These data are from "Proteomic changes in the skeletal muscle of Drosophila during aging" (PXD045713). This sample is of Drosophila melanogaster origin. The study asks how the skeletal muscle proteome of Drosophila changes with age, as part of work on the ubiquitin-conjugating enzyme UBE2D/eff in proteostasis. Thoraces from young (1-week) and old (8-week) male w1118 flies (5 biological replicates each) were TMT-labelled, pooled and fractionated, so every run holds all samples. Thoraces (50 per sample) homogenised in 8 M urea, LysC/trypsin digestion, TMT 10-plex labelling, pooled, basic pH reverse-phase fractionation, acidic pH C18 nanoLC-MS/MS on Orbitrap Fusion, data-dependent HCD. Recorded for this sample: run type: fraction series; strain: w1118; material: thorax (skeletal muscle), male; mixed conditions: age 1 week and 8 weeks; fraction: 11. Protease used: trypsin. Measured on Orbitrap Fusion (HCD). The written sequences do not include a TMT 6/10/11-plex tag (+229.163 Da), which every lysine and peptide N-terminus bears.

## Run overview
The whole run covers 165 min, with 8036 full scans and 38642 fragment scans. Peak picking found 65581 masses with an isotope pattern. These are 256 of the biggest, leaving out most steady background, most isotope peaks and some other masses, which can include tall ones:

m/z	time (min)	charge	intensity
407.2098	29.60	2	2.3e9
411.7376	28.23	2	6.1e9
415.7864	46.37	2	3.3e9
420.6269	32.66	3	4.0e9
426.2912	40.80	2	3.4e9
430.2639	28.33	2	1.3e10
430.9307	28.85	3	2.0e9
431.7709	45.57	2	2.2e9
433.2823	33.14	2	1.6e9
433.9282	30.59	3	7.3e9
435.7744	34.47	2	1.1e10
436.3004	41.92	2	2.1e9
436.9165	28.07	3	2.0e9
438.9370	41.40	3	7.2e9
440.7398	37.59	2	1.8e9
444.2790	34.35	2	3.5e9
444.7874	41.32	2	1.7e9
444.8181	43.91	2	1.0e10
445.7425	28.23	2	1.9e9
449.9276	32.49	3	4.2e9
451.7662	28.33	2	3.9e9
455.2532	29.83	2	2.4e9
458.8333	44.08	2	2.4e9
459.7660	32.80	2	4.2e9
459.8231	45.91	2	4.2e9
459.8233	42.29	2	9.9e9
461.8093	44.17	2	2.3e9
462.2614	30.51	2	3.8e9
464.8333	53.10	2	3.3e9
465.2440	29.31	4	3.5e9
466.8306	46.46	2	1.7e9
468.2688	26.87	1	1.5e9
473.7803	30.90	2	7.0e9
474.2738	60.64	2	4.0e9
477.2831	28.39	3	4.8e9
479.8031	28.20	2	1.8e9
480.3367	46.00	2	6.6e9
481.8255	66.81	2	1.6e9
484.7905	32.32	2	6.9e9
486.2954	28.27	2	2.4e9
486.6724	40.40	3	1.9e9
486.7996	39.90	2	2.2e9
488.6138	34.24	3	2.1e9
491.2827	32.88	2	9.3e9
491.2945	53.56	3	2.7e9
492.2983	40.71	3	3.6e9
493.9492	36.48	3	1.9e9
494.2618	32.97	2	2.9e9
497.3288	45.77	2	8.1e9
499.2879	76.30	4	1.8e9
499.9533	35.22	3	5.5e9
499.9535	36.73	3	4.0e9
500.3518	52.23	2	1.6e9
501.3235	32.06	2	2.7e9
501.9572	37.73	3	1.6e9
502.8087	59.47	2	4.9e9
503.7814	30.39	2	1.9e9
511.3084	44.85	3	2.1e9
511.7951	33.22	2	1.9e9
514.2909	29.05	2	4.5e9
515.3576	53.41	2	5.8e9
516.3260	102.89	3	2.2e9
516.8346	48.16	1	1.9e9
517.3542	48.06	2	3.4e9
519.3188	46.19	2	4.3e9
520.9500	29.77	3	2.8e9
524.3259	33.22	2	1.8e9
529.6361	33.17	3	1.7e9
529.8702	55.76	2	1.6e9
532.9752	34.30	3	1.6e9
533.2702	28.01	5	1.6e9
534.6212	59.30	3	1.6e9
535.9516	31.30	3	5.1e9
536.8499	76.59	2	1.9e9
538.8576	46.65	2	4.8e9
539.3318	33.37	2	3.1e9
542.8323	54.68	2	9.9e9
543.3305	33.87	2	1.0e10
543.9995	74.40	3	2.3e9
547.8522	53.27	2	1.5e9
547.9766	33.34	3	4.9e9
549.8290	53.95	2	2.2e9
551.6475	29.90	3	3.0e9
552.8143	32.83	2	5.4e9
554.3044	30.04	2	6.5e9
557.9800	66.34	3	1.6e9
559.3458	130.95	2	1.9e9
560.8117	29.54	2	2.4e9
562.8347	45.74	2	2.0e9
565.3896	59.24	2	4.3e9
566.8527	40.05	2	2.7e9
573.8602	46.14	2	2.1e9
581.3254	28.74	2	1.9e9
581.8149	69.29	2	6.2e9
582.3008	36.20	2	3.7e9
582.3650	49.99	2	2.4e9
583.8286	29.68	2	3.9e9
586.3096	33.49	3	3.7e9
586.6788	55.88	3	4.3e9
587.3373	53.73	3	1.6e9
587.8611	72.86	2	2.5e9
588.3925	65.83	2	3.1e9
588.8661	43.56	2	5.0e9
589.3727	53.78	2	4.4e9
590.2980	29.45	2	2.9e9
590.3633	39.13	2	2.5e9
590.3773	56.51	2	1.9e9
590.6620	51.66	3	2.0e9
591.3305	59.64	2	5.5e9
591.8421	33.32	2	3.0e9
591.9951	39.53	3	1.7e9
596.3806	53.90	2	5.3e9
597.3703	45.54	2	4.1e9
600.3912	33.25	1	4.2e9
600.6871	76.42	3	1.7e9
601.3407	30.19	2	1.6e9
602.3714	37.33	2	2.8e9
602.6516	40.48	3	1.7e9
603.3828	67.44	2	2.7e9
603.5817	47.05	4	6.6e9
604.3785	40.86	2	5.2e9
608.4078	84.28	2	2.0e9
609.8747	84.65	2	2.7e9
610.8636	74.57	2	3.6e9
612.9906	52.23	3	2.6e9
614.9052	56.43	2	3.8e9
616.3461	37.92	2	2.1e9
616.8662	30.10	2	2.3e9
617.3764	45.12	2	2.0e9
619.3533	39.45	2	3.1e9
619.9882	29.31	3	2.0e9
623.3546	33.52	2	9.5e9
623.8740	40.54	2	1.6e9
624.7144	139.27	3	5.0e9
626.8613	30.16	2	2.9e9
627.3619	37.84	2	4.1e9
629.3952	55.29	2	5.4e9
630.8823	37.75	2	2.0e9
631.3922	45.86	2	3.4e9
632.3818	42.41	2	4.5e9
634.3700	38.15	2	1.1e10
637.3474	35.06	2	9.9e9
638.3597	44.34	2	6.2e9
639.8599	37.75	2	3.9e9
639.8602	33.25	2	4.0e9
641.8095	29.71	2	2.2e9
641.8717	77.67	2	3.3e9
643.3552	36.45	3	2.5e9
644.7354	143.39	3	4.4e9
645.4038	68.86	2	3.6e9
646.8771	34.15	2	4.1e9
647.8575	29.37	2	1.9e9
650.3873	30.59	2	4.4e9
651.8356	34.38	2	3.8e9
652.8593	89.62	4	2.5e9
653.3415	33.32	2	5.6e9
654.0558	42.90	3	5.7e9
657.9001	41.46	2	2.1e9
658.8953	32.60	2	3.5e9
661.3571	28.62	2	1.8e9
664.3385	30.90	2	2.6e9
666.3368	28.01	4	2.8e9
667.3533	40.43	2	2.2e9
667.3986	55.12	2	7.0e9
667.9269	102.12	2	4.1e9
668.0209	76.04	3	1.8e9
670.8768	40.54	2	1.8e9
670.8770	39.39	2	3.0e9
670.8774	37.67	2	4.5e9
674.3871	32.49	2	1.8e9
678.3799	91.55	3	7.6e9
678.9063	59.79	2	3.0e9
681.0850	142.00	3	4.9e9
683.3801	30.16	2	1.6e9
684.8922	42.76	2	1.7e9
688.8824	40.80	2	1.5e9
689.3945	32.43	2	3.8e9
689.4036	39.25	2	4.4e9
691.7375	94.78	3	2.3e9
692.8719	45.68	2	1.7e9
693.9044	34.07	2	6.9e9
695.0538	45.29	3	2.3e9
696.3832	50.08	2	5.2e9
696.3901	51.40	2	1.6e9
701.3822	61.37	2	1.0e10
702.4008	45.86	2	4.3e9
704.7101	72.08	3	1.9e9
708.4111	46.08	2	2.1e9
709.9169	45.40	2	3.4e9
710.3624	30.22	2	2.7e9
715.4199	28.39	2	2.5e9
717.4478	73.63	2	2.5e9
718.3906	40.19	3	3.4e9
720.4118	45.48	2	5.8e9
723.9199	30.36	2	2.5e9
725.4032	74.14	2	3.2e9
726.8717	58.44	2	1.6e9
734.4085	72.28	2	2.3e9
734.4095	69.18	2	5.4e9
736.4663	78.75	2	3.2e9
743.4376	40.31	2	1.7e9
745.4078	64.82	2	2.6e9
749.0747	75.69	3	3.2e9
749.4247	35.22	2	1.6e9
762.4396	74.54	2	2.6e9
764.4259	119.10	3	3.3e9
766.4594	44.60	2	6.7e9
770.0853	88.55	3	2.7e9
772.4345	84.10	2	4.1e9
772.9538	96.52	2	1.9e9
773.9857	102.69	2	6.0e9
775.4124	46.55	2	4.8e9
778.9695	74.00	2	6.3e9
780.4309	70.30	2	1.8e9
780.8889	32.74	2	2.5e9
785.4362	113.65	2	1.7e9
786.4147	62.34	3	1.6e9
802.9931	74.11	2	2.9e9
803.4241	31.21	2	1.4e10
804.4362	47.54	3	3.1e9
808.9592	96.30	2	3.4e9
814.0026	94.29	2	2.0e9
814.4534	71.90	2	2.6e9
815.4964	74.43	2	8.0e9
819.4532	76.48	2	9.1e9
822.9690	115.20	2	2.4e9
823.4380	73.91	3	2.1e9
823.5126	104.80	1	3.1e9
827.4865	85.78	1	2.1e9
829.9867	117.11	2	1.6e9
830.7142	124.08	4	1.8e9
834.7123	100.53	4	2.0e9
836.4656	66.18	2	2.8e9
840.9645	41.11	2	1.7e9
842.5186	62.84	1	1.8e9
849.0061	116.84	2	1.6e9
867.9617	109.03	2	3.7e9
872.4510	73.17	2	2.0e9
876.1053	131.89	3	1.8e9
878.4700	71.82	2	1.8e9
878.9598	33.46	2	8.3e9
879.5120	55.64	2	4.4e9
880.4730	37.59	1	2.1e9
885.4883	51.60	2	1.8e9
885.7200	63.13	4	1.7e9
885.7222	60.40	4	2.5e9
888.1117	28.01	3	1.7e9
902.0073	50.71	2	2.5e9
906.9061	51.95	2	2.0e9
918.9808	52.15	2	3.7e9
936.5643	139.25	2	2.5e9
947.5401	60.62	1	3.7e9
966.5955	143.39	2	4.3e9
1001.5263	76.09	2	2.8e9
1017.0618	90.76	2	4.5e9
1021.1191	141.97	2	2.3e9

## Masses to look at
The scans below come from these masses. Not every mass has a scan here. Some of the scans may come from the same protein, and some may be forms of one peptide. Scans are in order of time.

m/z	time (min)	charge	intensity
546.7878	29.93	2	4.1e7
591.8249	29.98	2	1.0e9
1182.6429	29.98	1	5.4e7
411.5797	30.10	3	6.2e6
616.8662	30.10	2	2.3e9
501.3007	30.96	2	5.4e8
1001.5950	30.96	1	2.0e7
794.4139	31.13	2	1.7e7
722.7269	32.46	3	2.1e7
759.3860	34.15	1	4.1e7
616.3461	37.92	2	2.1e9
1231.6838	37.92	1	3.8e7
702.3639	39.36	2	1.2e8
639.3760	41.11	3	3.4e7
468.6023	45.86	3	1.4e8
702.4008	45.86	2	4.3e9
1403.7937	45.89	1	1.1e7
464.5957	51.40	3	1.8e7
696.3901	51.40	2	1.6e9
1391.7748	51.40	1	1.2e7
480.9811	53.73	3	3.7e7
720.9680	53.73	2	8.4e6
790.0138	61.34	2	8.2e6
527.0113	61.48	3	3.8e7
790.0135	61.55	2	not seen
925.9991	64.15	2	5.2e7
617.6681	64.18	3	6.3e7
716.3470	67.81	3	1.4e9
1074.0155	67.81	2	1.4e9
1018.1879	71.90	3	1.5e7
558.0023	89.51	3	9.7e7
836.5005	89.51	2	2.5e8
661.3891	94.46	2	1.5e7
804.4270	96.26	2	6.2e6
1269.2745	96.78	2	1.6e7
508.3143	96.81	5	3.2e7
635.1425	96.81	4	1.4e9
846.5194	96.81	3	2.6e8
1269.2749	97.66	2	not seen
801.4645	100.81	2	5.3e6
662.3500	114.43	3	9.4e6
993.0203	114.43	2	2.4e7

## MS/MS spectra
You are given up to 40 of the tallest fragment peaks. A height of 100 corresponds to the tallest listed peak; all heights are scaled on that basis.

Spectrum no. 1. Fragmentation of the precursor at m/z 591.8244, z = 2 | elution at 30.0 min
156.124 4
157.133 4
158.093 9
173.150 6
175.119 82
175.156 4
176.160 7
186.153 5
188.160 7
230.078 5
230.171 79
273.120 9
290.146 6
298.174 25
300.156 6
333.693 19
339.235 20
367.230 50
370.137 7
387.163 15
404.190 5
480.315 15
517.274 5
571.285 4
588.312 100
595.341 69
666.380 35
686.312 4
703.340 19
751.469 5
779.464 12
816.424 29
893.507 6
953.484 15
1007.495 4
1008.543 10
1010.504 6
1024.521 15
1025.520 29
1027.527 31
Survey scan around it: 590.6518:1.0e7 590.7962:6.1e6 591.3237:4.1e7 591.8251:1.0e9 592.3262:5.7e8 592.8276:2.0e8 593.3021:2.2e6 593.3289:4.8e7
Proposed peptide: HLDALNDR
Confidence: high, 99%
Alternative assignments: none found
Peak labels: 158.09: y1-NH3 | 175.12: y1 | 230.08: int ND | 230.17: whole tag | 273.12: y2-NH3 | 290.15: y2 | 300.16: int LDA | 333.69: b4 2+ | 339.24: a1 | 367.23: b1 | 387.16: y3-NH3 | 404.19: y3 | 480.32: b2 | 517.27: y4 | 571.29: y5-NH3 | 588.31: y5 | 595.34: b3 | 666.38: b4 | 686.31: y6-NH3 | 703.34: y6 | 751.47: a5 | 779.46: b5 | 816.42: y7 | 893.51: b6 | 1008.54: b7

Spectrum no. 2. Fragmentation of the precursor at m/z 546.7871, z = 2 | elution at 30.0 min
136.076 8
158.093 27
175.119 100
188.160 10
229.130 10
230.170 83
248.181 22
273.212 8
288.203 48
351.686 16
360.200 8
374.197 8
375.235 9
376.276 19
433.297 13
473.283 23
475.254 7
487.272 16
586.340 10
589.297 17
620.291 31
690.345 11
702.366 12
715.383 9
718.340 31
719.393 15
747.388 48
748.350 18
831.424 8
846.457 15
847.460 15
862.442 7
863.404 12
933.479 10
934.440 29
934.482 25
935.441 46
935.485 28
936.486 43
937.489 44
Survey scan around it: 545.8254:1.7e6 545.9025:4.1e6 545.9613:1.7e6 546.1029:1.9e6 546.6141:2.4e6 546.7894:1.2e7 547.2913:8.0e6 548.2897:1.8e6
Proposed peptide: MNNELSR
Confidence: high, 98%
Alternative assignments: none found
Peak labels: 158.09: y1-NH3 | 175.12: y1 | 230.17: whole tag | 375.24: y3 | 475.25: b2 | 589.30: b3 | 690.35: a4 | 718.34: b4 | 831.42: b5

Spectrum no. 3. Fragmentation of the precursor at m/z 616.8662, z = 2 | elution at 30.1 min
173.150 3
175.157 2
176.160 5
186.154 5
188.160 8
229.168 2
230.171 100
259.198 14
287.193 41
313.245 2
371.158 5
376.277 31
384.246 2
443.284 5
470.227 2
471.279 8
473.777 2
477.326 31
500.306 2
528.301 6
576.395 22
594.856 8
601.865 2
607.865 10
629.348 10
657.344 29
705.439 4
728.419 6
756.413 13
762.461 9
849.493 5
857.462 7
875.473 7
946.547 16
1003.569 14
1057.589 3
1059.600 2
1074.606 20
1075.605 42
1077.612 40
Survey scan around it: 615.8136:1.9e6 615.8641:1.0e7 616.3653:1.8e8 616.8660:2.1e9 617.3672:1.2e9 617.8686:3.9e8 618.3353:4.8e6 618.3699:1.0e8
Proposed peptide: GPSGEVTK
Confidence: high, 99%
Alternative assignments: none found
Peak labels: 230.17: whole tag | 259.20: a1 | 287.19: b1 | 371.16: int PSGE | 376.28: y1 | 384.25: b2 | 443.28: a3 | 470.23: int PSGEV | 471.28: b3 | 473.78: y7 2+ | 477.33: y2 | 500.31: a4 | 528.30: b4 | 576.40: y3 | 607.87: parent-H2O 2+ | 629.35: a5 | 657.34: b5 | 705.44: y4 | 728.42: a6 | 756.41: b6 | 762.46: y5 | 849.49: y6 | 857.46: b7 | 946.55: y7

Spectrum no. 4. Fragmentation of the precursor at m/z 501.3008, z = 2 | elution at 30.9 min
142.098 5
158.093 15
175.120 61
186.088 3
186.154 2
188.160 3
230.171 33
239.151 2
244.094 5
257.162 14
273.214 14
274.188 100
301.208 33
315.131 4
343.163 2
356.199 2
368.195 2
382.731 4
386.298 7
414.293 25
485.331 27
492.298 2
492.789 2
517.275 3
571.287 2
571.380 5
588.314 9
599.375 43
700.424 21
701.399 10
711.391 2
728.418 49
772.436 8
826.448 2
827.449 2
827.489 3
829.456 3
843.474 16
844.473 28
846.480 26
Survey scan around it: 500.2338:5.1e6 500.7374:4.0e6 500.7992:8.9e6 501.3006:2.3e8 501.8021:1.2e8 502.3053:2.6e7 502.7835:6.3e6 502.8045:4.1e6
Proposed peptide: AIANEVR
Confidence: high, 99%
Alternative assignments: none found
Peak labels: 158.09: y1-NH3 | 175.12: y1 | 186.09: int AN | 230.17: whole tag | 244.09: int NE | 257.16: y2-NH3 | 273.21: a1 | 274.19: y2 | 301.21: b1 | 315.13: int ANE | 343.16: int NEV | 386.30: a2 | 414.29: b2 | 485.33: b3 | 492.30: parent-H2O 2+ | 492.79: parent-NH3 2+ | 517.28: y4 | 571.29: y5-NH3 | 571.38: a4 | 588.31: y5 | 599.38: b4 | 700.42: a5 | 701.40: y6 | 711.39: b5-NH3 | 728.42: b5 | 827.49: b6

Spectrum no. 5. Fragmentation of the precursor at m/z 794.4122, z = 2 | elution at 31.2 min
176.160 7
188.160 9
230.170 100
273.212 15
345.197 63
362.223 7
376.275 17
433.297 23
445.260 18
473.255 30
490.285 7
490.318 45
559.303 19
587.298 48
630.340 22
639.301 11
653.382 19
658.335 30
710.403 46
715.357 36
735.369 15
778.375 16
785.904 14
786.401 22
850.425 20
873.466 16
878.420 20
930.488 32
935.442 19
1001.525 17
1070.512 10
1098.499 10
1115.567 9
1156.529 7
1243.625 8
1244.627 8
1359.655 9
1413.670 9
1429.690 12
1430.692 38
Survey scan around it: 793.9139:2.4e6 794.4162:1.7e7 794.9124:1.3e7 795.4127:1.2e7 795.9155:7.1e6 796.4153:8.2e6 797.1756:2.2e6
Proposed peptide: DQNAGYGYGGK
Confidence: high, 99%
Alternative assignments: none found
Peak labels: 230.17: whole tag | 345.20: b1 | 376.28: y1 | 433.30: y2 | 445.26: a2 | 473.26: b2 | 490.32: y3 | 559.30: a3 | 587.30: b3 | 630.34: a4 | 653.38: y4 | 658.34: b4 | 710.40: y5 | 715.36: b5 | 785.90: parent-NH3 2+ | 786.40: parent-NH3 2+ iso1 | 850.43: a6 | 873.47: y6 | 878.42: b6 | 930.49: y7 | 935.44: b7 | 1001.53: y8 | 1070.51: a8 | 1098.50: b8 | 1115.57: y9 | 1243.63: y10 | 1244.63: y10 iso1

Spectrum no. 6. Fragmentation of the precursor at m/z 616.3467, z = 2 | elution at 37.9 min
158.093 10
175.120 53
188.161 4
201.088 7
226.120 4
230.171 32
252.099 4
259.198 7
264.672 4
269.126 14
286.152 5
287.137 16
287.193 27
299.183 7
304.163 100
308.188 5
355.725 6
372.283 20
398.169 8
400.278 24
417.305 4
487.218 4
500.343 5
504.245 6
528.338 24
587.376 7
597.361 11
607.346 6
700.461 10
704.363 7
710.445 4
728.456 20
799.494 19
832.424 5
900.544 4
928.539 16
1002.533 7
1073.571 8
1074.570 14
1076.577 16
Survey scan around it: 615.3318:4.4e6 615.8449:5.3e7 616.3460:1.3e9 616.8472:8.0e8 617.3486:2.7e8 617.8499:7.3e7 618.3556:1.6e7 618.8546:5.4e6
Proposed peptide: GLQSIAEER
Confidence: high, 99%
Alternative assignments: none found
Peak labels: 158.09: y1-NH3 | 175.12: y1 | 201.09: int AE | 230.17: whole tag | 259.20: a1 | 286.15: y2-H2O | 287.14: y2-NH3 | 287.19: b1 | 304.16: y2 | 372.28: a2 | 400.28: b2 | 487.22: y4-NH3 | 500.34: a3 | 504.25: y4 | 528.34: b3 | 597.36: b4-H2O | 607.35: parent-H2O 2+ | 700.46: a5 | 704.36: y6 | 710.45: b5-H2O | 728.46: b5 | 799.49: b6 | 832.42: y7 | 900.54: a7 | 928.54: b7

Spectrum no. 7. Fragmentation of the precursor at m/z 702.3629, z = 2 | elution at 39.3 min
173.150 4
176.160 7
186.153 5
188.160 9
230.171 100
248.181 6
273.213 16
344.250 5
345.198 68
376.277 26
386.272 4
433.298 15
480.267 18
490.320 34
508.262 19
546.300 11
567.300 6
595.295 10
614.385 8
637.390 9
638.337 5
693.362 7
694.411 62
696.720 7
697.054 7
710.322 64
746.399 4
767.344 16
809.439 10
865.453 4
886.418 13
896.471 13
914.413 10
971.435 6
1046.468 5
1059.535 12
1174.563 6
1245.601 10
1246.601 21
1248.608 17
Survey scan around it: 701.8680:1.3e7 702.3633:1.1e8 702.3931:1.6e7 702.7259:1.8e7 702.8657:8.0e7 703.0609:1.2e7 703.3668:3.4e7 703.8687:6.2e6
Proposed peptide: DYSDGFGGK
Confidence: high, 99%
Alternative assignments: none found
Peak labels: 230.17: whole tag | 345.20: b1 | 376.28: y1 | 433.30: y2 | 480.27: a2 | 490.32: y3 | 508.26: b2 | 567.30: a3 | 595.30: b3 | 637.39: y4 | 693.36: parent-H2O 2+ | 694.41: y5 | 710.32: b4 | 767.34: b5 | 809.44: y6 | 886.42: a6 | 896.47: y7 | 914.41: b6 | 971.44: b7 | 1059.54: y8

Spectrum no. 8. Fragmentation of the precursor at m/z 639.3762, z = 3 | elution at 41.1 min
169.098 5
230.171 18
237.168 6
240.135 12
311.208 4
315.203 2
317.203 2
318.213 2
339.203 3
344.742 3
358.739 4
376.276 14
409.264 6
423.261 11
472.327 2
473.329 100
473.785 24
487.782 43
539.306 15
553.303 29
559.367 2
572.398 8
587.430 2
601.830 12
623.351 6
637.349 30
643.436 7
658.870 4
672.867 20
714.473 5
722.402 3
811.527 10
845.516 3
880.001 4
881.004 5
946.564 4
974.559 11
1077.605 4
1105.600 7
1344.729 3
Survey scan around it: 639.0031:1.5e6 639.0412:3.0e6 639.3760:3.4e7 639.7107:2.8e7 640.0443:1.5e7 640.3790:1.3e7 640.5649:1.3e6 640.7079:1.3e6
Proposed peptide: KEEEMPAAVPK
Confidence: high, 99%
Alternative assignments: none found
Peak labels: 169.10: int PA | 230.17: whole tag | 237.17: y2 2+ | 240.14: int PAA | 339.20: int PAAV | 358.74: b2 2+ | 376.28: y1 | 423.26: b3 2+ | 473.33: y2 | 487.78: b4 2+ | 553.30: b5 2+ | 572.40: y3 | 587.43: b1 | 601.83: b6 2+ | 637.35: b7 2+ | 643.44: y4 | 672.87: b8 2+ | 714.47: y5 | 722.40: b9 2+ | 811.53: y6 | 845.52: b3 | 946.56: a4 | 974.56: b4 | 1077.61: a5 | 1105.60: b5 | 1344.73: b8

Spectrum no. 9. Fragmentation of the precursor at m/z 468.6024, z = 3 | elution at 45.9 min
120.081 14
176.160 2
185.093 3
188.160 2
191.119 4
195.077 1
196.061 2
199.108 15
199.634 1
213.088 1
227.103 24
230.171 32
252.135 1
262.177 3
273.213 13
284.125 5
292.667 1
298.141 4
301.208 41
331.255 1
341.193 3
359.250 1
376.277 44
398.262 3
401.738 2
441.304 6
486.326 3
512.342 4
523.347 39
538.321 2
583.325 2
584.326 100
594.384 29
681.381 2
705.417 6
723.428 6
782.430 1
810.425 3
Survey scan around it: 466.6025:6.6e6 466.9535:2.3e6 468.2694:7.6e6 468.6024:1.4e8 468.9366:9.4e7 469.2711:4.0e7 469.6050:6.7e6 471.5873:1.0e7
Proposed peptide: APADPEAFK
Confidence: high, 99%
Alternative assignments: none found
Peak labels: 120.08: immonium F | 185.09: int DP-CO | 199.11: int PE-CO | 213.09: int DP | 227.10: int PE | 230.17: whole tag | 262.18: y2 2+ | 273.21: a1 | 284.13: int PAD | 298.14: int PEA | 301.21: b1 | 359.25: y1-NH3 | 376.28: y1 | 398.26: b2 | 401.74: y5-H2O 2+ | 441.30: a3 | 523.35: y2 | 584.33: b4 | 594.38: y3 | 681.38: b5 | 705.42: y4-H2O | 723.43: y4 | 782.43: a6 | 810.43: b6

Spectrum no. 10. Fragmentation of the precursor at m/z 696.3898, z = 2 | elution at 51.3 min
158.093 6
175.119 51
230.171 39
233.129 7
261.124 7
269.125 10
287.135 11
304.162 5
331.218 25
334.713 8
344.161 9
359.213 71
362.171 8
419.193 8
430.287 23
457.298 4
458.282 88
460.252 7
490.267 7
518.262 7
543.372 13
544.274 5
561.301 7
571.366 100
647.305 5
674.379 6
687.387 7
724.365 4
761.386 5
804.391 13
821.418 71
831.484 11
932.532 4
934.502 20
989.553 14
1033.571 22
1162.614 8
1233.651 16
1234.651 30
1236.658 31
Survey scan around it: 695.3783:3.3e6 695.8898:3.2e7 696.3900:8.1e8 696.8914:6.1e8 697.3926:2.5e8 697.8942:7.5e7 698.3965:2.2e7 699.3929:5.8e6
Proposed peptide: EVIPYTGVER
Confidence: high, 99%
Alternative assignments: none found
Peak labels: 158.09: y1-NH3 | 175.12: y1 | 230.17: whole tag | 233.13: int PY-CO | 261.12: int PY | 287.14: y2-NH3 | 304.16: y2 | 331.22: a1 | 344.16: int PYT-H2O | 359.21: b1 | 362.17: int PYT | 419.19: int PYTG | 430.29: a2 | 458.28: b2 | 460.25: y4 | 518.26: int PYTGV | 543.37: a3 | 544.27: y5-NH3 | 561.30: y5 | 571.37: b3 | 647.31: int PYTGVE | 687.39: parent-H2O 2+ | 724.37: y6 | 804.39: y7-NH3 | 821.42: y7 | 831.48: b5 | 932.53: b6 | 934.50: y8 | 989.55: b7 | 1033.57: y9

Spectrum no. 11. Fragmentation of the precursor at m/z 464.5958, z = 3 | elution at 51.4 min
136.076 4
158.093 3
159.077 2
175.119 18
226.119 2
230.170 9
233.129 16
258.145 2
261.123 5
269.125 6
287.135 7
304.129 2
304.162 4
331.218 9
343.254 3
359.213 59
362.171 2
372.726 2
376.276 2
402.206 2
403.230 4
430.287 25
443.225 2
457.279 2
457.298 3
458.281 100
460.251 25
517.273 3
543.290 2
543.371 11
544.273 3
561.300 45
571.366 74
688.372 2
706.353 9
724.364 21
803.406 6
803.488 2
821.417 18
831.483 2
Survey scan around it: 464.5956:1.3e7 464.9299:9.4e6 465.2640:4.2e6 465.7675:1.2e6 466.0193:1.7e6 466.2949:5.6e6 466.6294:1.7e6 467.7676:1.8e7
The same neutral mass as scan 10, at another charge and at about the same time. Shared peaks include scan 10's b3, b5, y1, y2, y4, y5, y6 and y7.
Proposed peptide: EVIPYTGVER
Confidence: high, 99%
Alternative assignments: none found
Peak labels: 136.08: immonium Y | 158.09: y1-NH3 | 159.08: int TG | 175.12: y1 | 230.17: whole tag | 233.13: int PY-CO | 258.15: int TGV | 261.12: int PY | 287.14: y2-NH3 | 304.16: y2 | 331.22: a1 | 359.21: b1 | 362.17: int PYT | 402.21: y7-H2O 2+ | 403.23: y3 | 430.29: a2 | 443.23: y4-NH3 | 458.28: b2 | 460.25: y4 | 543.29: y5-H2O | 543.37: a3 | 544.27: y5-NH3 | 561.30: y5 | 571.37: b3 | 706.35: y6-H2O | 724.36: y6 | 803.41: y7-H2O | 803.49: a5 | 821.42: y7 | 831.48: b5

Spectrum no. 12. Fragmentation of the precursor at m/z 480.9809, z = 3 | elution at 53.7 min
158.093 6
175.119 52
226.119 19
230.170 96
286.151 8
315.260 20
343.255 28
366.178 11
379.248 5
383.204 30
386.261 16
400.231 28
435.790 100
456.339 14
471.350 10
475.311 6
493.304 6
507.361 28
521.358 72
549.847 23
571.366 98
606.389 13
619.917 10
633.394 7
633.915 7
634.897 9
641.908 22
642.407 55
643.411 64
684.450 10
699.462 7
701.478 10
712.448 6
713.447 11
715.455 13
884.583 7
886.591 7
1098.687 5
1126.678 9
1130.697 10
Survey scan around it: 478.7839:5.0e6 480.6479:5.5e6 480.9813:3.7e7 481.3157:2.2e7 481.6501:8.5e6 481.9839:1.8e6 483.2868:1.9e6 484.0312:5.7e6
Proposed peptide: ILDIKPQR
Confidence: high, 99%
Alternative assignments: none found
Peak labels: 158.09: y1-NH3 | 175.12: y1 | 226.12: int PQ | 230.17: whole tag | 286.15: y2-NH3 | 315.26: a1 | 343.26: b1 | 379.25: y4 2+ | 383.20: y3-NH3 | 400.23: y3 | 435.79: y5 2+ | 456.34: b2 | 471.35: int IK | 475.31: parent-NH3 3+ | 493.30: y6 2+ | 521.36: b5 2+ | 549.85: y7 2+ | 571.37: b3 | 633.92: b7 2+ | 684.45: b4 | 699.46: int LDIK | 1098.69: y7

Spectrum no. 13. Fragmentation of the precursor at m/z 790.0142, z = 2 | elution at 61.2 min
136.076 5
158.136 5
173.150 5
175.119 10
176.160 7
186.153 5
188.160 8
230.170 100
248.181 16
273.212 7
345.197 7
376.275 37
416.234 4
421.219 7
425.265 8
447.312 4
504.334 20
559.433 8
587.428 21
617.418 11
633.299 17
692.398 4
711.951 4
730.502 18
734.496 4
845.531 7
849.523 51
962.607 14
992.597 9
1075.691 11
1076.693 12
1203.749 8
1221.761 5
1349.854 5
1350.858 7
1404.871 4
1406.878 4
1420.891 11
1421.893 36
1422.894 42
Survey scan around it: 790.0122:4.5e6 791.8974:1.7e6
Proposed peptide: KFDIIQK
Confidence: high, 99%
Alternative assignments: none found
Peak labels: 230.17: whole tag | 376.28: y1 | 504.33: y2 | 559.43: a1 | 587.43: b1 | 617.42: y3 | 730.50: y4 | 734.50: b2 | 845.53: y5 | 849.52: b3 | 962.61: b4 | 992.60: y6 | 1075.69: b5 | 1076.69: b5 iso1 | 1203.75: b6

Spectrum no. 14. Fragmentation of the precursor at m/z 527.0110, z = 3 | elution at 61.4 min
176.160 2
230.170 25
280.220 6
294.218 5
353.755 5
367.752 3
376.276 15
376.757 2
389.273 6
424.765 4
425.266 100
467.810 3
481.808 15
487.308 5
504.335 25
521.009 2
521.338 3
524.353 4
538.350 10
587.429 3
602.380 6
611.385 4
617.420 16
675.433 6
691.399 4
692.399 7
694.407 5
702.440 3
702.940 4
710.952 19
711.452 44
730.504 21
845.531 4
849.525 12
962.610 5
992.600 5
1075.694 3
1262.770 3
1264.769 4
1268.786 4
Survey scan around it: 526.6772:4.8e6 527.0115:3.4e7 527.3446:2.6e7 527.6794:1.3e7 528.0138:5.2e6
Same neutral mass as scan 13, in a different charge state and at about the same time. Shared peaks include scan 13's b4, b5, y1, y2, y3, y4, y5 and y6.
Proposed peptide: KFDIIQK
Confidence: high, 99%
Alternative assignments: none found
Peak labels: 230.17: whole tag | 294.22: b1 2+ | 367.75: b2 2+ | 376.28: y1 | 425.27: b3 2+ | 481.81: b4 2+ | 487.31: y2-NH3 | 504.34: y2 | 521.01: parent-H2O 3+ | 521.34: parent-NH3 3+ | 538.35: b5 2+ | 587.43: b1 | 602.38: b6 2+ | 617.42: y3 | 730.50: y4 | 845.53: y5 | 849.53: b3 | 962.61: b4 | 992.60: y6 | 1075.69: b5

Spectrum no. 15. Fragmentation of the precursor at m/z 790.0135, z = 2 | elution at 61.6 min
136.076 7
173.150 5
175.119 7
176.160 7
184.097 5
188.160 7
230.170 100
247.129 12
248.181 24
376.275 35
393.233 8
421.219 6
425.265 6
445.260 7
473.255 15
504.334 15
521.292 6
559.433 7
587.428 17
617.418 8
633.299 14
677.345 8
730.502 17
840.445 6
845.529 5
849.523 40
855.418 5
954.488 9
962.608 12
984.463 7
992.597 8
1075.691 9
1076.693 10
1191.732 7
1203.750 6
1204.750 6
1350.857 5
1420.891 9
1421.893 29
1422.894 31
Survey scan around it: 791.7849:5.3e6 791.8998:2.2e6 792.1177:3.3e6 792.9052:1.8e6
The same neutral mass as scan 14, at another charge and at about the same time. Shared peaks include scan 14's b4, b5, y1, y2, y3, y4, y5 and y6.
Proposed peptide: KFDIIQK
Confidence: high, 99%
Alternative assignments: none found
Peak labels: 230.17: whole tag | 376.28: y1 | 504.33: y2 | 559.43: a1 | 587.43: b1 | 617.42: y3 | 730.50: y4 | 845.53: y5 | 849.52: b3 | 962.61: b4 | 992.60: y6 | 1075.69: b5 | 1076.69: b5 iso1 | 1203.75: b6 | 1204.75: b6 iso1

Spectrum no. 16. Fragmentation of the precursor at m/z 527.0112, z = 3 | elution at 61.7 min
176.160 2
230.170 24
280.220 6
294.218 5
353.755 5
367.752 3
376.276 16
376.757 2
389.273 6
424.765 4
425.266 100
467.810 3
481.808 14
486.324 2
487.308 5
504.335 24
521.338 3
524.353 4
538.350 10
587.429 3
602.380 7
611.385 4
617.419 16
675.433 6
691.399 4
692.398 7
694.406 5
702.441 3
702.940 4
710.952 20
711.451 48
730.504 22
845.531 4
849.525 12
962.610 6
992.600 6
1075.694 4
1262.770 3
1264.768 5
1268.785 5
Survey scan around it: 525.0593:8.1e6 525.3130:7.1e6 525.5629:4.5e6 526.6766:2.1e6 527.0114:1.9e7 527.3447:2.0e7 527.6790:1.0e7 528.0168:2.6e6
Same precursor as scan 14 and at about the same time. The peaks in common include that scan's b5 2+, b6 2+, y1, y2, y3, y4, y5 and y6.
Proposed peptide: KFDIIQK
Confidence: high, 99%
Alternative assignments: none found
Peak labels: 230.17: whole tag | 294.22: b1 2+ | 367.75: b2 2+ | 376.28: y1 | 425.27: b3 2+ | 481.81: b4 2+ | 486.32: y2-H2O | 487.31: y2-NH3 | 504.34: y2 | 521.34: parent-NH3 3+ | 538.35: b5 2+ | 587.43: b1 | 602.38: b6 2+ | 617.42: y3 | 730.50: y4 | 845.53: y5 | 849.53: b3 | 962.61: b4 | 992.60: y6 | 1075.69: b5

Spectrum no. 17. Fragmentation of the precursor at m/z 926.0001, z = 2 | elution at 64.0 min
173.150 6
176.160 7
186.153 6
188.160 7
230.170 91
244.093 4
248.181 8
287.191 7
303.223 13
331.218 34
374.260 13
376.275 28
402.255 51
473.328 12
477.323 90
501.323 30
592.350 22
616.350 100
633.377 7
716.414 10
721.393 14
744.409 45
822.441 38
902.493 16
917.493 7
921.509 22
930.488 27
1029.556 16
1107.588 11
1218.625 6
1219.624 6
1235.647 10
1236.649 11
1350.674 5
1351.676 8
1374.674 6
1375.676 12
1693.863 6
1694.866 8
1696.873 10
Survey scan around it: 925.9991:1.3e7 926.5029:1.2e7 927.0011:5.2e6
Proposed peptide: TAVDQWVTEDTK
Confidence: high, 99%
Alternative assignments: none found
Peak labels: 230.17: whole tag | 244.09: int DQ | 303.22: a1 | 331.22: b1 | 374.26: a2 | 376.28: y1 | 402.26: b2 | 473.33: a3 | 477.32: y2 | 501.32: b3 | 592.35: y3 | 616.35: b4 | 716.41: a5 | 721.39: y4 | 744.41: b5 | 822.44: y5 | 902.49: a6 | 917.49: parent-NH3 2+ | 921.51: y6 | 930.49: b6 | 1029.56: b7 | 1107.59: y7 | 1218.63: y8-NH3 | 1219.62: y8-NH3 iso1 | 1235.65: y8 | 1236.65: y8 iso1 | 1350.67: y9 | 1374.67: b10

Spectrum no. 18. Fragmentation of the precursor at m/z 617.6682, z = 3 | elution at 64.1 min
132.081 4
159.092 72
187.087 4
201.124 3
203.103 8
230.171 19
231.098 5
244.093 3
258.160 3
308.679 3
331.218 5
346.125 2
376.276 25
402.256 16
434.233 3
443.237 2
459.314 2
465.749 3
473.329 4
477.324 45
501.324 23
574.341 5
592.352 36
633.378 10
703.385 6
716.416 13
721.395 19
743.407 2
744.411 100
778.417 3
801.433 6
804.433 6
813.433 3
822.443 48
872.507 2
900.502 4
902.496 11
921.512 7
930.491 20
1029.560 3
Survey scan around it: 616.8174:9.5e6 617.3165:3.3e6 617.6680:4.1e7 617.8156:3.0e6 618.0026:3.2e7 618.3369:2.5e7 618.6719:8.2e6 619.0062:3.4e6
Same neutral mass as scan 17, in a different charge state and at about the same time. Recurring here: that scan's b6, b7, y1, y2, y3, y4, y5 and y6.
Proposed peptide: TAVDQWVTEDTK
Confidence: high, 99%
Alternative assignments: none found
Peak labels: 159.09: immonium W | 201.12: int VT | 203.10: int TE-CO | 230.17: whole tag | 231.10: int TE | 244.09: int DQ | 331.22: b1 | 346.13: int TED | 376.28: y1 | 402.26: b2 | 459.31: y2-H2O | 473.33: a3 | 477.32: y2 | 501.32: b3 | 574.34: y3-H2O | 592.35: y3 | 703.39: y4-H2O | 716.42: a5 | 721.40: y4 | 744.41: b5 | 804.43: y5-H2O | 822.44: y5 | 902.50: a6 | 921.51: y6 | 930.49: b6 | 1029.56: b7

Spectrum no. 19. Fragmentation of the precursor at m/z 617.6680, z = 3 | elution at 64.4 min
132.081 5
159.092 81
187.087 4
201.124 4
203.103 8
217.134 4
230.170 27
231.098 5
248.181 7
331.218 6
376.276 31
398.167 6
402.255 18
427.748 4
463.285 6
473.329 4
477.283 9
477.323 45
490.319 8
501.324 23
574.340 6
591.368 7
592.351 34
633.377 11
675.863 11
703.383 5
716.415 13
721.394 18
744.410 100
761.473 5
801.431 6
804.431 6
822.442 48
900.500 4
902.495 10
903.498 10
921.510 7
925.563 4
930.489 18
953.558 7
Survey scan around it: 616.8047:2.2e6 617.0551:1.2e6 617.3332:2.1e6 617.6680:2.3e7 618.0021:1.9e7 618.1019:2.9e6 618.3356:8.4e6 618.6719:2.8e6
Same precursor as scan 18 and at about the same time. The peaks in common include scan 18's b5, b6, y1, y2, y3, y4, y5 and y6.
Proposed peptide: TAVDQWVTEDTK
Confidence: high, 99%
Alternative assignments: none found
Peak labels: 159.09: immonium W | 201.12: int VT | 203.10: int TE-CO | 230.17: whole tag | 231.10: int TE | 331.22: b1 | 376.28: y1 | 402.26: b2 | 473.33: a3 | 477.32: y2 | 501.32: b3 | 574.34: y3-H2O | 592.35: y3 | 703.38: y4-H2O | 716.42: a5 | 721.39: y4 | 744.41: b5 | 804.43: y5-H2O | 822.44: y5 | 902.50: a6 | 903.50: y6-H2O | 921.51: y6 | 930.49: b6

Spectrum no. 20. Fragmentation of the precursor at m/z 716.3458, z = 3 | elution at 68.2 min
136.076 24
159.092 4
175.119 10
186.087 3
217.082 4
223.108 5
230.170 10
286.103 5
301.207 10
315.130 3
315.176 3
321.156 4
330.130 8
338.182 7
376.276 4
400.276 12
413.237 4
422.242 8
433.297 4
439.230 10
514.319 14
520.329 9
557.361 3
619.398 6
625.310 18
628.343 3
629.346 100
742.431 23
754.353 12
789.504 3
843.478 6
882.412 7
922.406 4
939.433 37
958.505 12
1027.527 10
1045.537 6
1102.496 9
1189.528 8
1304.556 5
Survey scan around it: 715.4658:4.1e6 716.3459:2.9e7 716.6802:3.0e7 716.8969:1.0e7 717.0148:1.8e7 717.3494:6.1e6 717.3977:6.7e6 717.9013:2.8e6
Proposed peptide: AVNDLTDSYGQEWTYR
Confidence: high, 99%
Alternative assignments: none found
Peak labels: 136.08: immonium Y | 159.09: immonium W | 175.12: y1 | 186.09: int GQ | 217.08: int TD | 230.17: whole tag | 301.21: b1 | 315.13: int GQE | 321.16: y2-NH3 | 338.18: y2 | 400.28: b2 | 439.23: y3 | 514.32: b3 | 625.31: y4 | 629.35: b4 | 742.43: b5 | 754.35: y5 | 843.48: b6 | 882.41: y6 | 922.41: y7-NH3 | 939.43: y7 | 958.51: b7 | 1027.53: b8-H2O | 1045.54: b8 | 1102.50: y8 | 1189.53: y9 | 1304.56: y10

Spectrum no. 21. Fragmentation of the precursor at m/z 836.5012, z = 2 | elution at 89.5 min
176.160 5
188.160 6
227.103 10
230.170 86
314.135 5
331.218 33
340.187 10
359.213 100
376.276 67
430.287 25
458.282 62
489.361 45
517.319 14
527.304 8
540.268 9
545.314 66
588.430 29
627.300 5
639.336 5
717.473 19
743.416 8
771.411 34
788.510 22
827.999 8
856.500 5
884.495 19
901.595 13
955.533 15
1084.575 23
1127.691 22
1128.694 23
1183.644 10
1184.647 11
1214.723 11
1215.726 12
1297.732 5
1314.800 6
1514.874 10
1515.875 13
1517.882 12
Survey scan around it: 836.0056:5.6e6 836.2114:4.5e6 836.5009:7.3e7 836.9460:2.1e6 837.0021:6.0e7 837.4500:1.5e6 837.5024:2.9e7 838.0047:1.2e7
Proposed peptide: EVSPELAEVLK
Confidence: high, 99%
Alternative assignments: none found
Peak labels: 227.10: int PE | 230.17: whole tag | 314.14: int SPE | 331.22: a1 | 340.19: int PEL | 359.21: b1 | 376.28: y1 | 430.29: a2 | 458.28: b2 | 489.36: y2 | 517.32: a3 | 527.30: b3-H2O | 540.27: int PELAE | 545.31: b3 | 588.43: y3 | 639.34: int PELAEV | 717.47: y4 | 743.42: a5 | 771.41: b5 | 788.51: y5 | 856.50: a6 | 884.50: b6 | 901.60: y6 | 955.53: b7 | 1084.58: b8 | 1127.69: y8 | 1128.69: y8 iso1 | 1183.64: b9 | 1184.65: b9 iso1 | 1214.72: y9 | 1215.73: y9 iso1

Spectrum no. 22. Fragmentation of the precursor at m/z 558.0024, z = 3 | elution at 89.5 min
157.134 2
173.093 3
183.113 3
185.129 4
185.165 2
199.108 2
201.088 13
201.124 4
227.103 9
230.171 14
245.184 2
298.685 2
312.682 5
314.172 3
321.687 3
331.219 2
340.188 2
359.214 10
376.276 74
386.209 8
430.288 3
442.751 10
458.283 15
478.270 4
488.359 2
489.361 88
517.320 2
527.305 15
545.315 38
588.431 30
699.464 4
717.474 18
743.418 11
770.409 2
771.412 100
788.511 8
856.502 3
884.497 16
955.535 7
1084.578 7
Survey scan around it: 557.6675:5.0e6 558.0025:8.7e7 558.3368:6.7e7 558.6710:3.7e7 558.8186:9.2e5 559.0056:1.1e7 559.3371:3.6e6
Same neutral mass as scan 21, at another charge and at about the same time. Recurring here: that scan's b6, b7, b8, y1, y2, y3, y4 and y5.
Proposed peptide: EVSPELAEVLK
Confidence: high, 99%
Alternative assignments: none found
Peak labels: 157.13: int LA-CO | 173.09: int AE-CO | 185.13: int LA | 199.11: int PE-CO | 201.09: int AE | 227.10: int PE | 230.17: whole tag | 245.18: y2 2+ | 314.17: int ELA | 331.22: a1 | 340.19: int PEL | 359.21: b1 | 376.28: y1 | 430.29: a2 | 458.28: b2 | 489.36: y2 | 517.32: a3 | 527.31: b3-H2O | 545.32: b3 | 588.43: y3 | 699.46: y4-H2O | 717.47: y4 | 743.42: a5 | 771.41: b5 | 788.51: y5 | 856.50: a6 | 884.50: b6 | 955.54: b7 | 1084.58: b8

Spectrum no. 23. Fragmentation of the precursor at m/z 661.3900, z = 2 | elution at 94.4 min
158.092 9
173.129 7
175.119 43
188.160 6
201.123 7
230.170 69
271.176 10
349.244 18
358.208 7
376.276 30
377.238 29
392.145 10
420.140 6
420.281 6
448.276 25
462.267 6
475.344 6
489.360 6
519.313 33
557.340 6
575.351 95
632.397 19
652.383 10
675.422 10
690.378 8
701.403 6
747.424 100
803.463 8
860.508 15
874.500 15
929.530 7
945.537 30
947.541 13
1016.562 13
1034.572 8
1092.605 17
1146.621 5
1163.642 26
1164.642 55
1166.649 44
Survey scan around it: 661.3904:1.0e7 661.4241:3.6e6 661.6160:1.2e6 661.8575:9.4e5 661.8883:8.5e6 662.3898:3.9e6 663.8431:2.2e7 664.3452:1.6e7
Proposed peptide: FAALDLSSLR
Confidence: high, 99%
Alternative assignments: none found
Peak labels: 158.09: y1-NH3 | 173.13: int LS-CO | 175.12: y1 | 201.12: int LS | 230.17: whole tag | 271.18: y2-NH3 | 349.24: a1 | 358.21: y3-NH3 | 377.24: b1 | 420.28: a2 | 448.28: b2 | 462.27: y4 | 519.31: b3 | 557.34: y5-H2O | 575.35: y5 | 632.40: b4 | 652.38: parent-H2O 2+ | 690.38: y6 | 747.42: b5 | 803.46: y7 | 860.51: b6 | 874.50: y8 | 929.53: b7-H2O | 945.54: y9 | 947.54: b7 | 1016.56: b8-H2O | 1034.57: b8

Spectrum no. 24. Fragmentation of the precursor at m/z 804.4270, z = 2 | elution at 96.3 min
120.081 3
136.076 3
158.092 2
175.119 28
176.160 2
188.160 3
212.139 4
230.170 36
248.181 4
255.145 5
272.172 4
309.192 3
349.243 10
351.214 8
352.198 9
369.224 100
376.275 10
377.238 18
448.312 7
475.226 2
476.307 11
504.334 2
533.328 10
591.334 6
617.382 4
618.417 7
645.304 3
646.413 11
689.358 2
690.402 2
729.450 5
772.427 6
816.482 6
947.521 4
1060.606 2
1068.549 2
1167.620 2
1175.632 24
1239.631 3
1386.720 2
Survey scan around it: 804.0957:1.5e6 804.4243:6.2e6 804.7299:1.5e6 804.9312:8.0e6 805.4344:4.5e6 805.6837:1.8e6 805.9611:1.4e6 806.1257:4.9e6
Proposed peptide: FVGLM[+15.9949]SMIDPPR
Confidence: low, 55%
Alternative assignments: FVGLMSM[+15.9949]IDPPR (low, 45%)
Positional isomers that this scan does not fully resolve.
Peak labels under the best match: 120.08: immonium F | 158.09: y1-NH3 | 175.12: y1 | 230.17: whole tag | 255.15: y2-NH3 | 272.17: y2 | 349.24: a1 | 351.21: y3-H2O | 352.20: y3-NH3 | 369.22: y3 | 377.24: b1 | 448.31: a2 | 476.31: b2 | 533.33: b3 | 618.42: a4 | 646.41: b4 | 729.45: b5-CH4SO | 772.43: parent-CH4SO 2+ | 816.48: b6-CH4SO | 947.52: b7-CH4SO | 1060.61: b8-CH4SO | 1068.55: y10-CH4SO | 1167.62: y11-CH4SO | 1175.63: b9-CH4SO | 1239.63: b9

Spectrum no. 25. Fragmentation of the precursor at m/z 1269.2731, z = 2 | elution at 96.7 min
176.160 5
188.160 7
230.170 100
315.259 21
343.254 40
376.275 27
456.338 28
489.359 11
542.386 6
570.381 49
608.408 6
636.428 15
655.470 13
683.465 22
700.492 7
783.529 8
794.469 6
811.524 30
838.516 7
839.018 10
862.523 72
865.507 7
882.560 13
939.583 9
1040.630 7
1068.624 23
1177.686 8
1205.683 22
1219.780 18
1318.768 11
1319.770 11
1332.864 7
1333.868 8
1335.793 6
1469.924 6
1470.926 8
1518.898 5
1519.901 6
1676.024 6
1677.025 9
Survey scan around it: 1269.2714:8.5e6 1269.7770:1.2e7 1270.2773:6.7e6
Proposed peptide: LLNLQAGEHLKPEFLK
Confidence: high, 99%
Alternative assignments: none found
Peak labels: 230.17: whole tag | 315.26: a1 | 343.25: b1 | 376.28: y1 | 456.34: b2 | 489.36: y2 | 542.39: a3 | 570.38: b3 | 608.41: int HLK | 636.43: y3 | 655.47: a4 | 683.47: b4 | 783.53: a5 | 811.52: b5 | 838.52: b11 2+ | 839.02: b11 2+ iso1 | 862.52: y5 | 882.56: b6 | 939.58: b7 | 1040.63: a8 | 1068.62: b8 | 1177.69: a9 | 1205.68: b9 | 1219.78: y6 | 1318.77: b10 | 1319.77: b10 iso1 | 1332.86: y7 | 1333.87: y7 iso1 | 1469.92: y8 | 1470.93: y8 iso1 | 1676.02: b11 | 1677.03: b11 iso1

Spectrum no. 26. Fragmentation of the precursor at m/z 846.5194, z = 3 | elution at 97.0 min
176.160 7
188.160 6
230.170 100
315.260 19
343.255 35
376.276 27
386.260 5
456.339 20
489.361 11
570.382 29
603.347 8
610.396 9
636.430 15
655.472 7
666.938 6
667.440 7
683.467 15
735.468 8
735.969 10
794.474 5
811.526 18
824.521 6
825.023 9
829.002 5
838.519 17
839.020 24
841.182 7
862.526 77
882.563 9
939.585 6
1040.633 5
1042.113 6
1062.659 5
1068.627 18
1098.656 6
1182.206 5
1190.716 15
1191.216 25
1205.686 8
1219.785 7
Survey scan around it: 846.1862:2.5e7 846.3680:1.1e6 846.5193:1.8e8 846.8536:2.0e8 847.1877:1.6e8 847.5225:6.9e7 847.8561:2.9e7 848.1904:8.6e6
The same neutral mass as scan 25, at another charge and at about the same time. The peaks in common include that scan's b8, b9, b11 2+, y1, y2, y3, y5 and y6.
Proposed peptide: LLNLQAGEHLKPEFLK
Confidence: high, 99%
Alternative assignments: none found
Peak labels: 230.17: whole tag | 315.26: a1 | 343.26: b1 | 376.28: y1 | 456.34: b2 | 489.36: y2 | 570.38: b3 | 603.35: b9 2+ | 610.40: y6 2+ | 636.43: y3 | 655.47: a4 | 666.94: y7 2+ | 667.44: y7 2+ iso1 | 683.47: b4 | 735.47: y8 2+ | 735.97: y8 2+ iso1 | 811.53: b5 | 838.52: b11 2+ | 839.02: b11 2+ iso1 | 862.53: y5 | 882.56: b6 | 939.59: b7 | 1040.63: a8 | 1068.63: b8 | 1205.69: b9 | 1219.79: y6

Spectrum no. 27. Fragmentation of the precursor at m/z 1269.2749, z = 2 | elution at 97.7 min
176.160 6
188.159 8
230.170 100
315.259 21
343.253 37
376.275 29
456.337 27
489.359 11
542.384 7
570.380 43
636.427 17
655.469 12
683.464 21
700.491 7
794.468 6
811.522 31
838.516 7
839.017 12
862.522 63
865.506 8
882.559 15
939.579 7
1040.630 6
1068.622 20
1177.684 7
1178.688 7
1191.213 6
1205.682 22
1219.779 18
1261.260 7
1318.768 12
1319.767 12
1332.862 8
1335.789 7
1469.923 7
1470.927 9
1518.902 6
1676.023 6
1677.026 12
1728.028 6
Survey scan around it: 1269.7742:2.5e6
The same neutral mass as scan 26, at another charge. Recurring here: that scan's b8, b9, b11 2+, y1, y2, y3, y5 and y6.
Proposed peptide: LLNLQAGEHLKPEFLK
Confidence: high, 99%
Alternative assignments: none found
Peak labels: 230.17: whole tag | 315.26: a1 | 343.25: b1 | 376.28: y1 | 456.34: b2 | 489.36: y2 | 542.38: a3 | 570.38: b3 | 636.43: y3 | 655.47: a4 | 683.46: b4 | 811.52: b5 | 838.52: b11 2+ | 839.02: b11 2+ iso1 | 862.52: y5 | 882.56: b6 | 939.58: b7 | 1040.63: a8 | 1068.62: b8 | 1177.68: a9 | 1178.69: a9 iso1 | 1205.68: b9 | 1219.78: y6 | 1318.77: b10 | 1319.77: b10 iso1 | 1332.86: y7 | 1469.92: y8 | 1470.93: y8 iso1 | 1676.02: b11 | 1677.03: b11 iso1

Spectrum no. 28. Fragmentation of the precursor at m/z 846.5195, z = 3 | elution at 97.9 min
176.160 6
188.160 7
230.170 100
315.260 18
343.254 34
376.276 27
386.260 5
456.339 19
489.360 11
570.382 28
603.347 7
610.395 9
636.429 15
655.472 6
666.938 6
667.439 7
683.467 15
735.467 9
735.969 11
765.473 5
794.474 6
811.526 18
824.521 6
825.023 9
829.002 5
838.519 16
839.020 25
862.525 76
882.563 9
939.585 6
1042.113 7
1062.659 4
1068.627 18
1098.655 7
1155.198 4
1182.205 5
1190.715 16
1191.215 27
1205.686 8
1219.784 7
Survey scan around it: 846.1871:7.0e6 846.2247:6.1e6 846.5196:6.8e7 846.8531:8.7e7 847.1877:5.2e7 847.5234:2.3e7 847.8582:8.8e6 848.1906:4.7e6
Same precursor as scan 26. Shared peaks include that scan's y1, y2, y3, y5, y6, y6 2+, y7 2+ and y8 2+.
Proposed peptide: LLNLQAGEHLKPEFLK
Confidence: high, 99%
Alternative assignments: none found
Peak labels: 230.17: whole tag | 315.26: a1 | 343.25: b1 | 376.28: y1 | 456.34: b2 | 489.36: y2 | 570.38: b3 | 603.35: b9 2+ | 610.40: y6 2+ | 636.43: y3 | 655.47: a4 | 666.94: y7 2+ | 667.44: y7 2+ iso1 | 683.47: b4 | 735.47: y8 2+ | 735.97: y8 2+ iso1 | 765.47: y4 | 811.53: b5 | 838.52: b11 2+ | 839.02: b11 2+ iso1 | 862.53: y5 | 882.56: b6 | 939.59: b7 | 1068.63: b8 | 1205.69: b9 | 1219.78: y6

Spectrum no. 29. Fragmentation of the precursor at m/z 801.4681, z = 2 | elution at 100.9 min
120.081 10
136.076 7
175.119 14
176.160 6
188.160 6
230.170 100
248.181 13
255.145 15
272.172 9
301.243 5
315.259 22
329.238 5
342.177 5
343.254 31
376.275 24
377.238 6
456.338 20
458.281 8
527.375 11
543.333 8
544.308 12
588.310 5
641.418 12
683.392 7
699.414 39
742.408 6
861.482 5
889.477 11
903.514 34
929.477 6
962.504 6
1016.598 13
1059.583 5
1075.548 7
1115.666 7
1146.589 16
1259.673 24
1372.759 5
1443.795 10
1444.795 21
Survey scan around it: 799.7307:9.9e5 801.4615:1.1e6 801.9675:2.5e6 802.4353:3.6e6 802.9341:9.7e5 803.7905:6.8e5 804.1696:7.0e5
Proposed peptide: ILANFDLVQSPR
Confidence: high, 99%
Alternative assignments: none found
Peak labels: 120.08: immonium F | 175.12: y1 | 230.17: whole tag | 255.15: y2-NH3 | 272.17: y2 | 315.26: a1 | 342.18: y3-NH3 | 343.25: b1 | 456.34: b2 | 527.38: b3 | 641.42: b4 | 699.41: y6 | 903.51: b6 | 1016.60: b7 | 1075.55: y9 | 1115.67: b8 | 1146.59: y10 | 1259.67: y11

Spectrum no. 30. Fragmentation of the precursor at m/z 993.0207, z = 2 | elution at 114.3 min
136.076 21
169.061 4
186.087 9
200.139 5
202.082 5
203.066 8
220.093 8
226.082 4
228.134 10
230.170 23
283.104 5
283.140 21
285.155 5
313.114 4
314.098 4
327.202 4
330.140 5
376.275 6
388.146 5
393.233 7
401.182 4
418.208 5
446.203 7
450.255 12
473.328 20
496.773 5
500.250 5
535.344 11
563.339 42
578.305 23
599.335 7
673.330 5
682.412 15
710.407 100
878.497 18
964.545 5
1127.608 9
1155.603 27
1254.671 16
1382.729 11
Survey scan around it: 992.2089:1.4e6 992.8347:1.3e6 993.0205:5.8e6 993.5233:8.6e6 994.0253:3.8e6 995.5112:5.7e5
Proposed peptide: YGLFPANYVQVVGQNS
Confidence: high, 99%
Alternative assignments: none found
Peak labels: 136.08: immonium Y | 186.09: int AN | 200.14: int VQ-CO | 202.08: y2-H2O | 203.07: y2-NH3 | 220.09: y2 | 228.13: int VQ | 230.17: whole tag | 283.14: int PAN | 285.16: int VGQ | 327.20: int VQV | 330.14: y3-H2O | 388.15: y4-NH3 | 393.23: b1 | 446.20: int PANY | 450.26: b2 | 535.34: a3 | 563.34: b3 | 673.33: int PANYVQ | 682.41: a4 | 710.41: b4 | 878.50: b6 | 1127.61: a8 | 1155.60: b8 | 1254.67: b9 | 1382.73: b10

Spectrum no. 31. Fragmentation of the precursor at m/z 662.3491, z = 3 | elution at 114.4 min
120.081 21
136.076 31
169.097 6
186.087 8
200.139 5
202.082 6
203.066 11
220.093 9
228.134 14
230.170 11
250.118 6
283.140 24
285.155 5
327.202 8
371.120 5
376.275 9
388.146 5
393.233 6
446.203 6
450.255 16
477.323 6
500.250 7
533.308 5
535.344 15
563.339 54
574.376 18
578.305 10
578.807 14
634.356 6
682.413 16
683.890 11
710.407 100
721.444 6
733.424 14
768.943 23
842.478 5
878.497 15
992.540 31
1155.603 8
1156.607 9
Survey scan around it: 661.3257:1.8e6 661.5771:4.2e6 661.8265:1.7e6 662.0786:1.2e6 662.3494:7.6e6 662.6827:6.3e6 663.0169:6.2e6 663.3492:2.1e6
The same neutral mass as scan 30, at another charge and at about the same time. Recurring here: that scan's b1, b2, b3, b4, b6, b8 and y2.
Proposed peptide: YGLFPANYVQVVGQNS
Confidence: high, 99%
Alternative assignments: none found
Peak labels: 120.08: immonium F | 136.08: immonium Y | 169.10: int PA | 186.09: int AN | 200.14: int VQ-CO | 202.08: y2-H2O | 203.07: y2-NH3 | 220.09: y2 | 228.13: int VQ | 230.17: whole tag | 283.14: int PAN | 285.16: int VGQ | 327.20: int VQV | 388.15: y4-NH3 | 393.23: b1 | 446.20: int PANY | 450.26: b2 | 535.34: a3 | 563.34: b3 | 682.41: a4 | 710.41: b4 | 878.50: b6 | 992.54: b7 | 1155.60: b8 | 1156.61: b8 iso1

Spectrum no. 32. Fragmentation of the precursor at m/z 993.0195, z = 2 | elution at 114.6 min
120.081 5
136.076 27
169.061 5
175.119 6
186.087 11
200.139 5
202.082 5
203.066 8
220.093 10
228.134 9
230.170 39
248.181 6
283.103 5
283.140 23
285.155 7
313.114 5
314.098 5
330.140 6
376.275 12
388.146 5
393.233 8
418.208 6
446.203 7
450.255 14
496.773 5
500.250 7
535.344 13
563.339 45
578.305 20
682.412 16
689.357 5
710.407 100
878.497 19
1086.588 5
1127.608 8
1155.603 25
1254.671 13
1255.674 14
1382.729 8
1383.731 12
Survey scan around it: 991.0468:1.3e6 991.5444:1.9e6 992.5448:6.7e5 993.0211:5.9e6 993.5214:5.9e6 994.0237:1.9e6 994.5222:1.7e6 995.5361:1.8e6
The same neutral mass as scan 31, at another charge and at about the same time. Recurring here: that scan's b1, b2, b3, b4, b6, b8 and y2.
Proposed peptide: YGLFPANYVQVVGQNS
Confidence: high, 99%
Alternative assignments: none found
Peak labels: 120.08: immonium F | 136.08: immonium Y | 186.09: int AN | 200.14: int VQ-CO | 202.08: y2-H2O | 203.07: y2-NH3 | 220.09: y2 | 228.13: int VQ | 230.17: whole tag | 283.14: int PAN | 285.16: int VGQ | 330.14: y3-H2O | 388.15: y4-NH3 | 393.23: b1 | 446.20: int PANY | 450.26: b2 | 535.34: a3 | 563.34: b3 | 682.41: a4 | 710.41: b4 | 878.50: b6 | 1127.61: a8 | 1155.60: b8 | 1254.67: b9 | 1255.67: b9 iso1 | 1382.73: b10 | 1383.73: b10 iso1

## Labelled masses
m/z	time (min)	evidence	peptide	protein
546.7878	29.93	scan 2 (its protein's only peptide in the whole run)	MNNELSR	LP02352p (Q9VD22) (rests on one peptide)
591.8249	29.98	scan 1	HLDALNDR	Glycogen debranching enzyme (C7LAB1)
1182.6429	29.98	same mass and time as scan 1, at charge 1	HLDALNDR	Glycogen debranching enzyme (C7LAB1)
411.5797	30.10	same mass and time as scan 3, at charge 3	GPSGEVTK	Glycogen debranching enzyme (C7LAB1)
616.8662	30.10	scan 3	GPSGEVTK	Glycogen debranching enzyme (C7LAB1)
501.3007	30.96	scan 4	AIANEVR	Sip1
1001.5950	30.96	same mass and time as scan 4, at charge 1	AIANEVR	Sip1
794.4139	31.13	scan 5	DQNAGYGYGGK	Cortactin
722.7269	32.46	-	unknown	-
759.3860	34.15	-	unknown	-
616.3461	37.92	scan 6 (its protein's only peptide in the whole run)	GLQSIAEER	RpL15 (rests on one peptide)
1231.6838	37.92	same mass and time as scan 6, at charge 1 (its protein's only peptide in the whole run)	GLQSIAEER	RpL15 (rests on one peptide)
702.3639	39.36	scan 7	DYSDGFGGK	Cortactin
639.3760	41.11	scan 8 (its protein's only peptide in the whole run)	KEEEMPAAVPK	Rnp4F (rests on one peptide)
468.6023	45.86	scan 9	APADPEAFK	GstD1
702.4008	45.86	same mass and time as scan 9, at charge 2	APADPEAFK	GstD1
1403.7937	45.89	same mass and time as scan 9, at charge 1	APADPEAFK	GstD1
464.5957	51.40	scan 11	EVIPYTGVER	Glycogen debranching enzyme (C7LAB1)
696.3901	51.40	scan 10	EVIPYTGVER	Glycogen debranching enzyme (C7LAB1)
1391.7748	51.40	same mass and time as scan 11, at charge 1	EVIPYTGVER	Glycogen debranching enzyme (C7LAB1)
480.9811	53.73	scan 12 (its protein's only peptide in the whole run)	ILDIKPQR	CG12375 (rests on one peptide)
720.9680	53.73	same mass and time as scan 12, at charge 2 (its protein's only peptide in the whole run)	ILDIKPQR	CG12375 (rests on one peptide)
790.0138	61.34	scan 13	KFDIIQK	Sip1
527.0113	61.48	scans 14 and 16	KFDIIQK	Sip1
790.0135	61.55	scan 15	KFDIIQK	Sip1
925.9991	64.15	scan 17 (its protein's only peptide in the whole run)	TAVDQWVTEDTK	ribose-5-phosphate isomerase (A9UNB7) (rests on one peptide)
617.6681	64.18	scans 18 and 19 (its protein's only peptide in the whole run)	TAVDQWVTEDTK	ribose-5-phosphate isomerase (A9UNB7) (rests on one peptide)
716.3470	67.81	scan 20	AVNDLTDSYGQEWTYR	Atpalpha
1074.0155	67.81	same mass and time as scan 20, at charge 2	AVNDLTDSYGQEWTYR	Atpalpha
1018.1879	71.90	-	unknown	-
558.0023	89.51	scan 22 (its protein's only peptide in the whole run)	EVSPELAEVLK	Acox1 (rests on one peptide)
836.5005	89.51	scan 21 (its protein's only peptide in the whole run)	EVSPELAEVLK	Acox1 (rests on one peptide)
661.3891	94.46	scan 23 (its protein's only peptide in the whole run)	FAALDLSSLR	Wwox (rests on one peptide)
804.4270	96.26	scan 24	FVGLM[+15.9949]SMIDPPR (site uncertain)	Atpalpha
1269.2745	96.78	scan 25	LLNLQAGEHLKPEFLK	GstD1
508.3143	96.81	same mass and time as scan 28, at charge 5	LLNLQAGEHLKPEFLK	GstD1
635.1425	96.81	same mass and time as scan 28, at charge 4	LLNLQAGEHLKPEFLK	GstD1
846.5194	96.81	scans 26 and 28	LLNLQAGEHLKPEFLK	GstD1
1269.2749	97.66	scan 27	LLNLQAGEHLKPEFLK	GstD1
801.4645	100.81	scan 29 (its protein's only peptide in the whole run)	ILANFDLVQSPR	Cyp6d2 (rests on one peptide)
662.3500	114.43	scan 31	YGLFPANYVQVVGQNS	Cortactin
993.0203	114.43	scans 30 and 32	YGLFPANYVQVVGQNS	Cortactin

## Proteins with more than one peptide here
- Scans 1, 3, 10 and 11: 3 peptides of Glycogen debranching enzyme (CG9485-RB, C7LAB1). These scans cover residues 505-512, 1411-1420 and 1422-1429 of its 1640 residues.
- Scans 4, 13, 14, 15 and 16: 2 peptides of GH04176p (Sip1, Q7K5M6). These scans cover residues 91-97 and 289-295 of its 296 residues.
- Scans 5, 7, 30, 31 and 32: 3 peptides of Cortactin, isoform A (Cortactin, Q9VDF4). These scans cover residues 78-88, 117-125 and 544-559 of its 559 residues.
- Scans 9, 25, 26, 27 and 28: 2 peptides of Glutathione S-transferase D1 (GstD1, P20432). These scans cover residues 31-46 and 121-129 of its 209 residues.
- Scans 20 and 24: 2 peptides of Sodium/potassium-transporting ATPase subunit alpha (Atpalpha, P13607). These scans cover residues 603-614 and 912-927 of its 1041 residues.